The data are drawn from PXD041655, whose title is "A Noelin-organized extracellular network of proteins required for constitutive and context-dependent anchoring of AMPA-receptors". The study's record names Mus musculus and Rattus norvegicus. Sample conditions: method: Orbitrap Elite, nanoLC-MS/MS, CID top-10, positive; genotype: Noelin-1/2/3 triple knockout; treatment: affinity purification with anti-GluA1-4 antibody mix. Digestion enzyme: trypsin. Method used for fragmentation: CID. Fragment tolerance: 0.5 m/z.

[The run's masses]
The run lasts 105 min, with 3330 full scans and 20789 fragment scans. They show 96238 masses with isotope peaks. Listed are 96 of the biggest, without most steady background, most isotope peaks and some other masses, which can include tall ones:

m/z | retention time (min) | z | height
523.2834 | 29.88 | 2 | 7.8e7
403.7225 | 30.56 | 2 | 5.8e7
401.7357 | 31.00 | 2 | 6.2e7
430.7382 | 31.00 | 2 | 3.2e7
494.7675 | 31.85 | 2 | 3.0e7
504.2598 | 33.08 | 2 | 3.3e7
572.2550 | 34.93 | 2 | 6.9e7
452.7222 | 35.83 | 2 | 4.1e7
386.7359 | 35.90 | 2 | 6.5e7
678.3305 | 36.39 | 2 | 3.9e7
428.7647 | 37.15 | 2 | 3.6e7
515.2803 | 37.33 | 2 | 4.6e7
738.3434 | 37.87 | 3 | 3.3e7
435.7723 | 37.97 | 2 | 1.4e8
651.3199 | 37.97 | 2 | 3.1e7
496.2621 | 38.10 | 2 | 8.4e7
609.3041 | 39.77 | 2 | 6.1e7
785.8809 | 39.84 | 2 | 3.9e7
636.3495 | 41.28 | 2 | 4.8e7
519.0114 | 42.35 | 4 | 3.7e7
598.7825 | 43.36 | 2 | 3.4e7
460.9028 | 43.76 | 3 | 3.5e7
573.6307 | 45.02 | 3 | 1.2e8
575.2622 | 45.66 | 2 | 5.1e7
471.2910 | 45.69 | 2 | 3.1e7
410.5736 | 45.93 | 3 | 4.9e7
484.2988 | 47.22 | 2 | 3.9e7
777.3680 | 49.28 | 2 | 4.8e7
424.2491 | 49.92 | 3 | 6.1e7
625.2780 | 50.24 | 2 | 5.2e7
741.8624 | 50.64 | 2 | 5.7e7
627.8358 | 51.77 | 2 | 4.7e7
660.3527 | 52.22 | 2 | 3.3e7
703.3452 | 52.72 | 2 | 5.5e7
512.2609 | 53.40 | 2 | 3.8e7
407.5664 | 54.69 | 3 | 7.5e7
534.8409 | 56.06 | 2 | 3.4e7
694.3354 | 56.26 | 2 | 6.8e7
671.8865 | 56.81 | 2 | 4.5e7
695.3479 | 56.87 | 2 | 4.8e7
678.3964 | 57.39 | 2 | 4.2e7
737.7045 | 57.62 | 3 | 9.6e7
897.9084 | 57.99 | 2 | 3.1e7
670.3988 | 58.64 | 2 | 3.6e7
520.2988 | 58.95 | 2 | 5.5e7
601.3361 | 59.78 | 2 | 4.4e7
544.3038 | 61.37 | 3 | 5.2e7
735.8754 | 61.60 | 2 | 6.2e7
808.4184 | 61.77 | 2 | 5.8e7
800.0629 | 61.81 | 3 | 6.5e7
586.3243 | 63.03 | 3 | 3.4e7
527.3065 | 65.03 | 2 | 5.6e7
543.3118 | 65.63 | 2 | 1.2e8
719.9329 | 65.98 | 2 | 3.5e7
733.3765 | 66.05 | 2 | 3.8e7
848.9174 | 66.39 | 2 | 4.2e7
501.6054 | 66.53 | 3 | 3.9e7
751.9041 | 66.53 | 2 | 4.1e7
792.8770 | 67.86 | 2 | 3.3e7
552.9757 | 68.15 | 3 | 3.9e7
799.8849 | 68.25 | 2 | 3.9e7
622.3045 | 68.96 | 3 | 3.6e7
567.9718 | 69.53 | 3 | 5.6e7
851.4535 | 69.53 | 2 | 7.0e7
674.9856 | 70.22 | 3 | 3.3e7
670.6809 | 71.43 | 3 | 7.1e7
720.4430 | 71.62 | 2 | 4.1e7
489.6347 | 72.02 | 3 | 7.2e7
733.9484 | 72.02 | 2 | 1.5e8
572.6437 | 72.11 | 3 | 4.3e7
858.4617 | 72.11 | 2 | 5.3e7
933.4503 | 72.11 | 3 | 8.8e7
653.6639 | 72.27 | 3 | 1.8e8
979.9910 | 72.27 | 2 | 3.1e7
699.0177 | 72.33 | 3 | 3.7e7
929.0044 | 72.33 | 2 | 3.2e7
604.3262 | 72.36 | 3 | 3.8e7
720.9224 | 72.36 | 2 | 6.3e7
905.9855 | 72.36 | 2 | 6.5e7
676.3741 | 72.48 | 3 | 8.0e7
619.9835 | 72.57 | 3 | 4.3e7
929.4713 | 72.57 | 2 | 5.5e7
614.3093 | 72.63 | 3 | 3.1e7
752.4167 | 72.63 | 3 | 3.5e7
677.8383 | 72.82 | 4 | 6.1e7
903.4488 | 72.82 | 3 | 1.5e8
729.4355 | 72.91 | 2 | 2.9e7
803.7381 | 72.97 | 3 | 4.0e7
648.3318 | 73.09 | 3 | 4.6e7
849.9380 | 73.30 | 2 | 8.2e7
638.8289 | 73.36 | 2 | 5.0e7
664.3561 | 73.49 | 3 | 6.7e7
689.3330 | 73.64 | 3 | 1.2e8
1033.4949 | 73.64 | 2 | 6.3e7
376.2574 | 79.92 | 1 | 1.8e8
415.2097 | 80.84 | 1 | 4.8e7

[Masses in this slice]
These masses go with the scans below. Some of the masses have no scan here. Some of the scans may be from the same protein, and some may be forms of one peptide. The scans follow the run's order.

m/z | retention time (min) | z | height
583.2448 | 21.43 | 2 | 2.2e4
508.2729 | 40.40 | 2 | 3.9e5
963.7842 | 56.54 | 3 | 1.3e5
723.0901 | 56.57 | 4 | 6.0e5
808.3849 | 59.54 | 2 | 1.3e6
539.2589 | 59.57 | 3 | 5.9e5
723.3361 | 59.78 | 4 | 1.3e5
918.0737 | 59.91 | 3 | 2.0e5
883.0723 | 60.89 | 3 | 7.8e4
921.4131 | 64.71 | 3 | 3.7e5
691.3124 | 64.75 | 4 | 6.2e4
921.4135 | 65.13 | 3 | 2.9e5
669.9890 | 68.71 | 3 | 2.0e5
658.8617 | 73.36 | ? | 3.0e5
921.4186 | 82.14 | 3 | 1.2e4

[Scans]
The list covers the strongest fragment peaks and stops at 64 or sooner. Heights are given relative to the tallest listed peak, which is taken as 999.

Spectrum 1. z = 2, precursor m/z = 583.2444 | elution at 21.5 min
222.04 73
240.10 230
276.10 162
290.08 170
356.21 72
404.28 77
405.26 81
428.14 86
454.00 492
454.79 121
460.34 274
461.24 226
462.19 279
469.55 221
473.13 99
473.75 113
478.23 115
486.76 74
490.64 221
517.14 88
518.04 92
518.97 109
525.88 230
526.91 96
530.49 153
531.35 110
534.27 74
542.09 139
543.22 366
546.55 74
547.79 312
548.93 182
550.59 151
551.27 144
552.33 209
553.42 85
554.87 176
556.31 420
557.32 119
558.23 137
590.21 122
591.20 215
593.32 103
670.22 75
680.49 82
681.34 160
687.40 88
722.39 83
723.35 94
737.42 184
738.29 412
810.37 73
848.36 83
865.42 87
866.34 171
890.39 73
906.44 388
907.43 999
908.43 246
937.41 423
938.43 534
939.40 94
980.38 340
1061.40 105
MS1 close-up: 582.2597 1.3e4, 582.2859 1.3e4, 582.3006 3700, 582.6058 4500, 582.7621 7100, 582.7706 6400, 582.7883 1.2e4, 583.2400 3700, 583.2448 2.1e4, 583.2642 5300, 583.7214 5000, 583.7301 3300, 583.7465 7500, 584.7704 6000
Marked peaks:
m/z 290.08: y2 +DR
m/z 405.26: y3 +N(deam)
m/z 462.19: y4 +G
m/z 591.20: y5 +E
m/z 738.29: y6 +F
m/z 866.34: y7 +Q
m/z 980.38: y8 +N
m/z 490.64: y8²⁺
m/z 428.14: b4
m/z 558.23: b5-NH3
m/z 848.36: y7-H2O or a8
Best match: NANQFEGN(deam)DR
Probability correct: 95%
Alternatives: none
Protein: Glutamate receptor 1 (Gria1, P23818)

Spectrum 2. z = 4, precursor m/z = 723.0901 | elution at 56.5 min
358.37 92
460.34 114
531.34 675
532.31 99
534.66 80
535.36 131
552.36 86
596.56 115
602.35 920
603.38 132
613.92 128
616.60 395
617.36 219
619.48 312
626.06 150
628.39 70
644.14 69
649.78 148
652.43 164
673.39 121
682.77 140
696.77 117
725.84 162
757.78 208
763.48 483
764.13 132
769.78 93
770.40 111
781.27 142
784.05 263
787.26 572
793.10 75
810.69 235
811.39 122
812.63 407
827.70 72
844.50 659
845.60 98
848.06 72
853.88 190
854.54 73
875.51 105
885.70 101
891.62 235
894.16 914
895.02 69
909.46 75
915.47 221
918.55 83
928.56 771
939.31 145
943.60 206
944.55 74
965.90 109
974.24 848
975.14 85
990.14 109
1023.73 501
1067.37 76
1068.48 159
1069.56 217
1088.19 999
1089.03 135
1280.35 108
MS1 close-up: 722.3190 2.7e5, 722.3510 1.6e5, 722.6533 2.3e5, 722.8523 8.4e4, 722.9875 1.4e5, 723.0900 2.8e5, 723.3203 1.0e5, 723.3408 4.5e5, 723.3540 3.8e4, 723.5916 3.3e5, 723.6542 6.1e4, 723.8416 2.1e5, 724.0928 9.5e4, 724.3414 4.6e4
Marked peaks:
m/z 460.34: y4
m/z 531.34: y5 +A
m/z 602.35: y6 +A
m/z 358.37: y7²⁺ +L
m/z 844.50: y8 +E
m/z 943.60: y9 +V
m/z 552.36: y10²⁺ +C(cam)
m/z 784.05: b13²⁺
m/z 812.63: b14²⁺ +G
m/z 894.16: b15²⁺ +Y
m/z 596.56: b15³⁺
m/z 974.24: b16²⁺ +C(cam)
m/z 649.78: b16³⁺
m/z 1023.73: b17²⁺ +V
m/z 682.77: b17³⁺
m/z 1088.19: b18²⁺ +E
m/z 725.84: b18³⁺
m/z 763.48: b19³⁺ +L
m/z 787.26: b20³⁺ +A
m/z 1280.35: b22²⁺ +AE
m/z 891.62: b23³⁺ +I
m/z 532.31: y5 isotope
m/z 603.38: y6 isotope
m/z 845.60: y8 isotope
m/z 944.55: y9 isotope
Best match: KNANQFEGNDRYEGYC(cam)VELAAEIAK
Probability correct: 99%
Alternatives: none
Protein: Glutamate receptor 1 (Gria1, P23818)

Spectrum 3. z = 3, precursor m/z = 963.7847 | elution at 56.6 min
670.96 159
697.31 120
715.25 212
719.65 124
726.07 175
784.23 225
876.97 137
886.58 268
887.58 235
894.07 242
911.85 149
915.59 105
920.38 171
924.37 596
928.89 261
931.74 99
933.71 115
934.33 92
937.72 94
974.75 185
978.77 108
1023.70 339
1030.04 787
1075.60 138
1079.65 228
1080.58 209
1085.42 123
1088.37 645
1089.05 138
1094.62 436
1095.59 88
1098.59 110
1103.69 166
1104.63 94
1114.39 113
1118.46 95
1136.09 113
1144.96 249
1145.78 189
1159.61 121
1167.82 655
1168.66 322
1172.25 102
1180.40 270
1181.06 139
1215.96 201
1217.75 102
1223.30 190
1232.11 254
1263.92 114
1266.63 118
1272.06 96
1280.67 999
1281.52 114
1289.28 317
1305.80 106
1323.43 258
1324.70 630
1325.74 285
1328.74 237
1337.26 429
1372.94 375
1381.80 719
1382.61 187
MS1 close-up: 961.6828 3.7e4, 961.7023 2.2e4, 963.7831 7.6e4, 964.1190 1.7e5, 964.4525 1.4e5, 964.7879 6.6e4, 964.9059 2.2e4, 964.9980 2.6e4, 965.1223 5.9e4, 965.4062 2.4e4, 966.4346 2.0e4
The same neutral mass as scan 2, in a different charge state and at about the same time. Shared peaks include scan 2's b15²⁺, b17²⁺ and b18²⁺.
Marked peaks:
m/z 715.25: y7
m/z 1103.69: y10 +C(cam)VE
m/z 1266.63: y11 +Y
m/z 886.58: y15²⁺
m/z 1167.82: y20²⁺
m/z 1118.46: b10
m/z 894.07: b15²⁺
m/z 1023.70: b17²⁺ +C(cam)V
m/z 1088.37: b18²⁺ +E
m/z 1104.63: y10 isotope
Best match: KNANQFEGNDRYEGYC(cam)VELAAEIAK
Probability correct: 90%
Alternatives: none
Protein: Glutamate receptor 1 (Gria1, P23818)

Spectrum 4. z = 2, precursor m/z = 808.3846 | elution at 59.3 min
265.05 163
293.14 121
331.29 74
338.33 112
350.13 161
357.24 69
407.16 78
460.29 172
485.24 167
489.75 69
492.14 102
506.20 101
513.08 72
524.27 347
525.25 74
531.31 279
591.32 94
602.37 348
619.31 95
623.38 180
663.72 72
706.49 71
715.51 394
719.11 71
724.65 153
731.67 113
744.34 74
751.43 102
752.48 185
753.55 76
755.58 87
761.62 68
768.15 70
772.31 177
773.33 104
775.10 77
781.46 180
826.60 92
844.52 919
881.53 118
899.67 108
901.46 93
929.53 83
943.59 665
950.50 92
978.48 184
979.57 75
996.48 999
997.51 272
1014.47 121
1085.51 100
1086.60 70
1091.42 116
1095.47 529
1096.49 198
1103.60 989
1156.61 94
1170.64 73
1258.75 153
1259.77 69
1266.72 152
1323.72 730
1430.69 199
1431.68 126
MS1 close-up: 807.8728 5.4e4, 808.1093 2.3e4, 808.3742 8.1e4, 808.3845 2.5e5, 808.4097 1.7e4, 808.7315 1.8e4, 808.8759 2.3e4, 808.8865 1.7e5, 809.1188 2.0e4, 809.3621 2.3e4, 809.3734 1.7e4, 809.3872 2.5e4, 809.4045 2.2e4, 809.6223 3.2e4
Compared with scan 2, this peptide measures about 1273.58 Da lighter. Shared peaks include that scan's y4, y5, y6, y8 and y9.
Marked peaks:
m/z 331.29: y3 +IAK
m/z 460.29: y4 +E
m/z 531.31: y5 +A
m/z 602.37: y6 +A
m/z 715.51: y7 +L
m/z 844.52: y8 +E
m/z 943.59: y9 +V
m/z 1103.60: y10 +C(cam)
m/z 1266.72: y11 +Y
m/z 1323.72: y12 +G
m/z 293.14: b2 +YE
m/z 350.13: b3 +G
m/z 513.08: b4 +Y
m/z 772.31: b6 +C(cam)V
m/z 901.46: b7 +E
m/z 1014.47: b8 +L
m/z 1085.51: b9 +A
m/z 1156.61: b10 +A
m/z 996.48: b8-H2O
m/z 265.05: a2
m/z 485.24: a4
m/z 744.34: a6
m/z 773.33: b6 isotope
m/z 997.51: b8-H2O isotope
Best match: YEGYC(cam)VELAAEIAK
Probability correct: 99%
Alternatives: none
Protein: Glutamate receptor 1 (Gria1, P23818)

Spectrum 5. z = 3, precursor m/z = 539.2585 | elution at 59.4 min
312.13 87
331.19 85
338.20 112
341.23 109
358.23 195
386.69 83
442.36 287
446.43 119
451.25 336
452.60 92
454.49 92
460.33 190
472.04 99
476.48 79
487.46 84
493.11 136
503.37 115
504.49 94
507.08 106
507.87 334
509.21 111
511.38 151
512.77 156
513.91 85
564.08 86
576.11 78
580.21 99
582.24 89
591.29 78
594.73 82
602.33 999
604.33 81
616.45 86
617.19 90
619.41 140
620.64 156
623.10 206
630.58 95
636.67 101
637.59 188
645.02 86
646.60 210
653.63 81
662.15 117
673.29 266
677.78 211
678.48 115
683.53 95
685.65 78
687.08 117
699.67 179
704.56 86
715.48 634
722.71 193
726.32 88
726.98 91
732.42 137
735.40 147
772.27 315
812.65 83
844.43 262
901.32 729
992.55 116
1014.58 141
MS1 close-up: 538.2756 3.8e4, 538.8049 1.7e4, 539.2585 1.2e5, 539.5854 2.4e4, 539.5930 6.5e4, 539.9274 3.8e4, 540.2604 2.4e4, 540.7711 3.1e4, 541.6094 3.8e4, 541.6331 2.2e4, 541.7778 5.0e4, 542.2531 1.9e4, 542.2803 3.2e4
The same neutral mass as scan 4, at another charge and at about the same time. Recurring here: scan 4's b6, b7, y3, y4, y6, y7 and y8.
Marked peaks:
m/z 331.19: y3 +IAK
m/z 460.33: y4 +E
m/z 602.33: y6 +AA
m/z 715.48: y7 +L
m/z 358.23: y7²⁺
m/z 844.43: y8 +E
m/z 726.98: y13²⁺
m/z 673.29: b5
m/z 772.27: b6 +V
m/z 901.32: b7 +E
m/z 451.25: b7²⁺
m/z 507.87: b8²⁺ +L
m/z 735.40: b13²⁺
Best match: YEGYC(cam)VELAAEIAK
Probability correct: 99%
Alternatives: none
Protein: Glutamate receptor 1 (Gria1, P23818)

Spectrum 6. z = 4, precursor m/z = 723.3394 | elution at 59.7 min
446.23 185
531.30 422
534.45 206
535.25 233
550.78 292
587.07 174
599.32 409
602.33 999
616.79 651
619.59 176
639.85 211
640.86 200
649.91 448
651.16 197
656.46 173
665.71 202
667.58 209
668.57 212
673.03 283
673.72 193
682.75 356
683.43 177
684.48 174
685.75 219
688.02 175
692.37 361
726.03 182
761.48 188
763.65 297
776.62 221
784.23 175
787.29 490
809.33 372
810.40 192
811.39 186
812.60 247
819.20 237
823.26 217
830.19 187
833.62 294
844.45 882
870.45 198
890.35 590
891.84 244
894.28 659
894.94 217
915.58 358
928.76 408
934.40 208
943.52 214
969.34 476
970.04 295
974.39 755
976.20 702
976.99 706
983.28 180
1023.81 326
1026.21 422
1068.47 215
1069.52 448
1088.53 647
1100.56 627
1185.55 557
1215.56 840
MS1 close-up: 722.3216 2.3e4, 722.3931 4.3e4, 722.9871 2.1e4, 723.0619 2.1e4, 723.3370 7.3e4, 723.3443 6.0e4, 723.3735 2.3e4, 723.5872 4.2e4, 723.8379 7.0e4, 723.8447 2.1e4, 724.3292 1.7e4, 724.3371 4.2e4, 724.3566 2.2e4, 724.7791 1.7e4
Marked peaks:
m/z 531.30: y5
m/z 602.33: y6 +A
m/z 844.45: y8 +EL
m/z 943.52: y9 +V
m/z 890.35: b8
m/z 784.23: b13²⁺
m/z 894.28: b15²⁺ +GY
m/z 974.39: b16²⁺ +C(cam)
m/z 1023.81: b17²⁺ +V
m/z 1088.53: b18²⁺ +E
Best match: KN(deam)ANQFEGNDRYEGYC(cam)VELAAEIAK
Probability correct: 35%
Alternatives: KNAN(deam)QFEGNDRYEGYC(cam)VELAAEIAK 35%; KNANQ(deam)FEGNDRYEGYC(cam)VELAAEIAK 15%; KNANQFEGN(deam)DRYEGYC(cam)VELAAEIAK 5%
Protein: Glutamate receptor 1 (Gria1, P23818)

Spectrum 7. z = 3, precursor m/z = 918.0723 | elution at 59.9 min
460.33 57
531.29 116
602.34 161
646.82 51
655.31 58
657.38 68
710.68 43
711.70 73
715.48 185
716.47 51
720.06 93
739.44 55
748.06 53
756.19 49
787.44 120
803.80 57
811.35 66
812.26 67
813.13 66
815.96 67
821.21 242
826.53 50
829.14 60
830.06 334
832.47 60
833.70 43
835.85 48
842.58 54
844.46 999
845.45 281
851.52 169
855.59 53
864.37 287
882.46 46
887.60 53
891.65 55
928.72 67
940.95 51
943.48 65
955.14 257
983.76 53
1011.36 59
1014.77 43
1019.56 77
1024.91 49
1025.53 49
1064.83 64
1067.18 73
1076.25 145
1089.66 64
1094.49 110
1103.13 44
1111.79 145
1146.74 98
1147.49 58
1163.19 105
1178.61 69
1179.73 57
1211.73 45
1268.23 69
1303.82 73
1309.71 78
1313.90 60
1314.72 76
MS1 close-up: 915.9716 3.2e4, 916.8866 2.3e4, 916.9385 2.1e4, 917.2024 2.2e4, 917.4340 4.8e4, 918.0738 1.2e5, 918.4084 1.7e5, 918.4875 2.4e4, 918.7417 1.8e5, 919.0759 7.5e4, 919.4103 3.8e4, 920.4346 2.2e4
Relative to scan 2, the neutral mass is about 137.14 Da lighter. The peaks in common include scan 2's y4, y5, y6, y8 and y9. Shifted by that mass, divided by the ion's charge: that scan's b17²⁺ to 955.14 (b16²⁺ here), b18²⁺ to 1019.56 (b17²⁺ here), b22²⁺ to 1211.73 (b21²⁺ here).
Marked peaks:
m/z 460.33: y4
m/z 531.29: y5 +A
m/z 602.34: y6 +A
m/z 715.48: y7 +L
m/z 844.46: y8 +E
m/z 943.48: y9 +V
m/z 1094.49: y10 +C(triox)
m/z 1314.72: y12 +GY
m/z 1089.66: y19²⁺
m/z 1163.19: y20²⁺ +F
m/z 1309.71: b11
m/z 720.06: b12²⁺ +E
m/z 830.06: b14²⁺ +GY
m/z 955.14: b16²⁺ +C(triox)V
m/z 1019.56: b17²⁺ +E
m/z 1076.25: b18²⁺ +L
m/z 1111.79: b19²⁺ +A
m/z 1211.73: b21²⁺ +AE
m/z 1268.23: b22²⁺ +I
m/z 1303.82: b23²⁺ +A
m/z 826.53: y8-H2O
m/z 821.21: b14-H2O²⁺ or b14-NH3²⁺
m/z 1146.74: b10 or b20²⁺
m/z 716.47: y7 isotope
m/z 845.45: y8 isotope
Best match: NANQFEGNDRYEGYC(triox)VELAAEIAK
Probability correct: 90%
Alternatives: none
Protein: Glutamate receptor 1 (Gria1, P23818)

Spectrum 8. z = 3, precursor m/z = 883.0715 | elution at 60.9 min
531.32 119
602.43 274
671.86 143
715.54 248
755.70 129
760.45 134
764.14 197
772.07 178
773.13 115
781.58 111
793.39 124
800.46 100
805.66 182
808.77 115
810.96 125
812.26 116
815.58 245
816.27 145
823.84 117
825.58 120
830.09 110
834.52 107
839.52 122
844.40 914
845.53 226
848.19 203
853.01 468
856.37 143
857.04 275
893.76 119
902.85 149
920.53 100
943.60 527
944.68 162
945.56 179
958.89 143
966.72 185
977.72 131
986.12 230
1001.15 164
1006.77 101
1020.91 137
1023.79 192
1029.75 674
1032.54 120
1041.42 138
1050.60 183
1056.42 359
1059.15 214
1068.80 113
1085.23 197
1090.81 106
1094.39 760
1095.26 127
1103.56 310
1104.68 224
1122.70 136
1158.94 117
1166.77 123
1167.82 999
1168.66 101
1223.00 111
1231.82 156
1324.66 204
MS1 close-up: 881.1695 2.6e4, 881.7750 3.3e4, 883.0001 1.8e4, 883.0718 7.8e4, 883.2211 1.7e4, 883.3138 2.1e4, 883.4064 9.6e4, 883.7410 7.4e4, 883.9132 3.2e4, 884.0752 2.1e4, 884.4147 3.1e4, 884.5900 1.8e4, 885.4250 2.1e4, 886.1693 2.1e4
Against scan 2, this peptide measures about 242.14 Da lighter. Recurring here: that scan's y5, y6, y8 and y9. Shifted by that mass, divided by the ion's charge: scan 2's b16²⁺ to 853.01 (b14²⁺ here).
Marked peaks:
m/z 531.32: y5
m/z 602.43: y6 +A
m/z 715.54: y7 +L
m/z 844.40: y8 +E
m/z 943.60: y9 +V
m/z 1103.56: y10 +C(cam)
m/z 1001.15: y17²⁺
m/z 1029.75: y18²⁺ +G
m/z 1167.82: y20²⁺ +FE
m/z 1231.82: y21²⁺ +Q
m/z 1032.54: b9
m/z 1324.66: b11 +YE
m/z 853.01: b14²⁺ +GYC(cam)
m/z 1023.79: b17²⁺ +VEL
m/z 1059.15: b18²⁺ +A
m/z 1094.39: y19²⁺ or b19²⁺
m/z 845.53: y8 isotope
m/z 944.68: y9 isotope
m/z 1104.68: y10 isotope
Best match: ANQFEGNDRYEGYC(cam)VELAAEIAK
Probability correct: 99%
Alternatives: none
Protein: Glutamate receptor 1 (Gria1, P23818)

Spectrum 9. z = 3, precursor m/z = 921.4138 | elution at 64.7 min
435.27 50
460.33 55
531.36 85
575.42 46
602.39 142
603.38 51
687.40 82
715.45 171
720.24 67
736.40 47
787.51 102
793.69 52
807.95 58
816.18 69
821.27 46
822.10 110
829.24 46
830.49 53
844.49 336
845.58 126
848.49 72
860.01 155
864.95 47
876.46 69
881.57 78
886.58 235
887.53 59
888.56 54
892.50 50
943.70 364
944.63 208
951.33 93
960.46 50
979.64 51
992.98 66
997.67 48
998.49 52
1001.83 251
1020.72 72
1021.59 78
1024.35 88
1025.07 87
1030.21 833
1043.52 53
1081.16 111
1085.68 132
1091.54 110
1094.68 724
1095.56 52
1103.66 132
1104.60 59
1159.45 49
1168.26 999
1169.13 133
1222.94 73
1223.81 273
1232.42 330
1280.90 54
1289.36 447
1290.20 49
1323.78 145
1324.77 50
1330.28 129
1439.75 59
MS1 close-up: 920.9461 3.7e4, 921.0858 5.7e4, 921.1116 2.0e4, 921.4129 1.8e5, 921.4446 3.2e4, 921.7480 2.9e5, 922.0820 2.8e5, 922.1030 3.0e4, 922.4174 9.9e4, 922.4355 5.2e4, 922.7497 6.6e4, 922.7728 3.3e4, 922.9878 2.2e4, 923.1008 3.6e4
Relative to scan 7, this peptide measures about 10.02 Da heavier. Shared peaks include scan 7's b14²⁺, y4, y5, y6, y7, y8 and y9. Shifted by that mass, divided by the ion's charge: scan 7's b17²⁺ to 1024.35, b18²⁺ to 1081.16, y19²⁺ to 1094.68, y20²⁺ to 1168.26.
Marked peaks:
m/z 460.33: y4
m/z 531.36: y5 +A
m/z 602.39: y6 +A
m/z 715.45: y7 +L
m/z 844.49: y8 +E
m/z 943.70: y9 +V
m/z 1103.66: y10 +C(cam)
m/z 1323.78: y12 +GY
m/z 886.58: y15²⁺ +RYE
m/z 1001.83: y17²⁺ +N(deam)D
m/z 1030.21: y18²⁺ +G
m/z 1094.68: y19²⁺ +E
m/z 1168.26: y20²⁺ +F
m/z 1232.42: y21²⁺ +Q
m/z 1289.36: y22²⁺ +N
m/z 860.01: y22³⁺
m/z 575.42: b5
m/z 876.46: b8 +EGN(deam)
m/z 1439.75: b12
m/z 830.49: b14²⁺ +GY
m/z 1024.35: b17²⁺ +C(cam)VE
m/z 1081.16: b18²⁺ +L
m/z 687.40: b6-NH3 or y18³⁺
m/z 822.10: y21³⁺ or b14-NH3²⁺
m/z 1085.68: y19-H2O²⁺ or y10-H2O
m/z 603.38: y6 isotope
m/z 845.58: y8 isotope
m/z 944.63: y9 isotope
m/z 1104.60: y10 isotope
Best match: NANQFEGN(deam)DRYEGYC(cam)VELAAEIAK
Probability correct: 90%
Alternatives: none
Protein: Glutamate receptor 1 (Gria1, P23818)

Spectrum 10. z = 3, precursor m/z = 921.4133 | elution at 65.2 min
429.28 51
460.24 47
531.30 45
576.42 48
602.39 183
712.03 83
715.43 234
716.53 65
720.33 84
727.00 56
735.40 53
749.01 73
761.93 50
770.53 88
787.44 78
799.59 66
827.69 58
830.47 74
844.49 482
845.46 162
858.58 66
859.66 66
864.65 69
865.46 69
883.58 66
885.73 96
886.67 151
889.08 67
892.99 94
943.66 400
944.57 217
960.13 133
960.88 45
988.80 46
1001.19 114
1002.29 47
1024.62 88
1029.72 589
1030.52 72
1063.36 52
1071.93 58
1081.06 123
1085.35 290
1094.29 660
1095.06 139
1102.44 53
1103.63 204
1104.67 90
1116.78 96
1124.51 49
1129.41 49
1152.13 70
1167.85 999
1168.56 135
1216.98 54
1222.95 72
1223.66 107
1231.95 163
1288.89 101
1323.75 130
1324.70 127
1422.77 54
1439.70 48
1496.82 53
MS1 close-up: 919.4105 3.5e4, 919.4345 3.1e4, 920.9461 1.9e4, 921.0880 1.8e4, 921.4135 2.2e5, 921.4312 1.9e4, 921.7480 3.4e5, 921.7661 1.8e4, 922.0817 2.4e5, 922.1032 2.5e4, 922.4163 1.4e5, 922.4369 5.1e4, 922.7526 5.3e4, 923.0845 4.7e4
Marked peaks:
m/z 460.24: y4
m/z 531.30: y5 +A
m/z 602.39: y6 +A
m/z 715.43: y7 +L
m/z 844.49: y8 +E
m/z 943.66: y9 +V
m/z 1103.63: y10 +C(cam)
m/z 1323.75: y12 +GY
m/z 727.00: y13²⁺ +E
m/z 886.67: y15²⁺ +RY
m/z 1001.19: y17²⁺ +ND
m/z 1029.72: y18²⁺ +G
m/z 1094.29: y19²⁺ +E
m/z 1167.85: y20²⁺ +F
m/z 1231.95: y21²⁺ +Q
m/z 1288.89: y22²⁺ +N(deam)
m/z 429.28: b4
m/z 576.42: b5 +F
m/z 1439.70: b12
m/z 720.33: b12²⁺
m/z 749.01: b13²⁺ +G
m/z 830.47: b14²⁺ +Y
m/z 960.13: b16²⁺ +C(cam)V
m/z 1024.62: b17²⁺ +E
m/z 1081.06: b18²⁺ +L
m/z 1116.78: b19²⁺ +A
m/z 1152.13: b20²⁺ +A
m/z 1129.41: b10-H2O
m/z 716.53: y7 isotope
m/z 845.46: y8 isotope
m/z 944.57: y9 isotope
m/z 1104.67: y10 isotope
Best match: NAN(deam)QFEGNDRYEGYC(cam)VELAAEIAK
Probability correct: 40%
Alternatives: NANQ(deam)FEGNDRYEGYC(cam)VELAAEIAK 30%; N(deam)ANQFEGNDRYEGYC(cam)VELAAEIAK 15%; NANQFEGN(deam)DRYEGYC(cam)VELAAEIAK 5%
Protein: Glutamate receptor 1 (Gria1, P23818)

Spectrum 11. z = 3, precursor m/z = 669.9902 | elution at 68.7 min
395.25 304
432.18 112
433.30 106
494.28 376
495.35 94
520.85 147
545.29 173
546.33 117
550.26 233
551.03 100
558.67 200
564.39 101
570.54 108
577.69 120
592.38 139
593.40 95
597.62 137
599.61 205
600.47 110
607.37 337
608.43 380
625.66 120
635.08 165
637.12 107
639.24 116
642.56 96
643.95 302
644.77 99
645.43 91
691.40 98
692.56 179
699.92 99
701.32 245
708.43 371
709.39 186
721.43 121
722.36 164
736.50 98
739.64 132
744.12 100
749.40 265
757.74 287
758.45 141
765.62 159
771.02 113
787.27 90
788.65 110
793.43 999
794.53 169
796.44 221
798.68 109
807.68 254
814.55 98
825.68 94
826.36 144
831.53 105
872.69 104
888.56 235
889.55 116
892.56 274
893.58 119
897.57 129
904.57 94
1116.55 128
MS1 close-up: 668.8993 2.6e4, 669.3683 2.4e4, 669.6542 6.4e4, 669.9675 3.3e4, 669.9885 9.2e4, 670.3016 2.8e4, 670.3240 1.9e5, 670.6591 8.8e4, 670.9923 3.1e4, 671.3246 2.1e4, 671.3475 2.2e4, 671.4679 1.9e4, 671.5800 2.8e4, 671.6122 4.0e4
Marked peaks:
m/z 395.25: y3 +YGR
m/z 494.28: y4 +V
m/z 607.37: y5 +L
m/z 736.50: y6 +E
m/z 793.43: y7 +G
m/z 892.56: y8 +V
m/z 1116.55: b10
m/z 558.67: b10²⁺
m/z 608.43: b11²⁺ +V
m/z 701.32: b13²⁺ +GE
m/z 807.68: b15²⁺ +LV
m/z 495.35: y4 isotope
m/z 794.53: y7 isotope
m/z 893.58: y8 isotope
Best match: DPDTKAWNGMVGELVYGR
Probability correct: 90%
Alternatives: none
Protein: Glutamate receptor 1 (Gria1, P23818)

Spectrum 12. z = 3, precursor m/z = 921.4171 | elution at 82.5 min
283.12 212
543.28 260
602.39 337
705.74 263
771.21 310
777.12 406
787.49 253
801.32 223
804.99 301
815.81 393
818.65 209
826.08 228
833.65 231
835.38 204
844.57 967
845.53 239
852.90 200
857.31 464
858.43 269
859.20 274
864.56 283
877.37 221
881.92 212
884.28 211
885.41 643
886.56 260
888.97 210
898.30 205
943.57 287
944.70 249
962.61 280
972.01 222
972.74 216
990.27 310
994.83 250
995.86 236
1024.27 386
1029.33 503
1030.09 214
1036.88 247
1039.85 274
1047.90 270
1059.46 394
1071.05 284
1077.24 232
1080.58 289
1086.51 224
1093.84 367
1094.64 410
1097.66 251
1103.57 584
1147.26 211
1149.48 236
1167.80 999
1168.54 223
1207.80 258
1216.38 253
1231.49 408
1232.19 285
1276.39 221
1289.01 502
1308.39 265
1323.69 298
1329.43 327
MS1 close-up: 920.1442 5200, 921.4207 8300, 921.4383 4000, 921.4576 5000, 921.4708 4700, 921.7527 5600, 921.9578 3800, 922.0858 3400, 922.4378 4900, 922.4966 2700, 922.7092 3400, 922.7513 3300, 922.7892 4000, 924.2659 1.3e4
Marked peaks:
m/z 602.39: y6
m/z 844.57: y8 +EL
m/z 943.57: y9 +V
m/z 1103.57: y10 +C(cam)
m/z 1323.69: y12 +GY
m/z 1029.33: y18²⁺
m/z 1093.84: y19²⁺ +E
m/z 1167.80: y20²⁺ +F
m/z 1231.49: y21²⁺ +Q
m/z 1289.01: y22²⁺ +N(deam)
m/z 1024.27: b17²⁺
m/z 283.12: b3-H2O
m/z 845.53: y8 isotope
Best match: NAN(deam)QFEGNDRYEGYC(cam)VELAAEIAK
Probability correct: 45%
Alternatives: NANQ(deam)FEGNDRYEGYC(cam)VELAAEIAK 15%; N(deam)ANQFEGNDRYEGYC(cam)VELAAEIAK 10%; NANQFEGN(deam)DRYEGYC(cam)VELAAEIAK 10%
Protein: Glutamate receptor 1 (Gria1, P23818), if the peptide is right

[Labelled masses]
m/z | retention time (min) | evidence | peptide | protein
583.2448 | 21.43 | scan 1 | NANQFEGN(deam)DR | Gria1
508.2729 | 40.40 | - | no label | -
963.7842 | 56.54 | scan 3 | KNANQFEGNDRYEGYC(cam)VELAAEIAK | Gria1
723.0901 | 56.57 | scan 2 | KNANQFEGNDRYEGYC(cam)VELAAEIAK | Gria1
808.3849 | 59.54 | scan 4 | YEGYC(cam)VELAAEIAK | Gria1
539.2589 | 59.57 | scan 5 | YEGYC(cam)VELAAEIAK | Gria1
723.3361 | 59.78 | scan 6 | KN(deam)ANQFEGNDRYEGYC(cam)VELAAEIAK (site uncertain) | Gria1
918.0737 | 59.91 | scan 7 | NANQFEGNDRYEGYC(triox)VELAAEIAK | Gria1
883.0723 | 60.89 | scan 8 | ANQFEGNDRYEGYC(cam)VELAAEIAK | Gria1
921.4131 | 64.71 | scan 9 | NANQFEGN(deam)DRYEGYC(cam)VELAAEIAK | Gria1
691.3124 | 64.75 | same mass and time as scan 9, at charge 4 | NANQFEGN(deam)DRYEGYC(cam)VELAAEIAK | Gria1
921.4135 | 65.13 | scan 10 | NAN(deam)QFEGNDRYEGYC(cam)VELAAEIAK (site uncertain) | Gria1
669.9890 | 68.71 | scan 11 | DPDTKAWNGMVGELVYGR | Gria1
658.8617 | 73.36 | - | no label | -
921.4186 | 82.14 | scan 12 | NAN(deam)QFEGNDRYEGYC(cam)VELAAEIAK (only a guess) | Gria1, if the peptide is right

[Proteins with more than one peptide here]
- Scans 1, 2, 3, 4, 5, 6, 7, 8, 9, 10 and 11: 6 peptides of Glutamate receptor 1 (Gria1, P23818). These scans cover residues 424-448 and 468-485 of its 907 residues. Scan 12 may belong here too.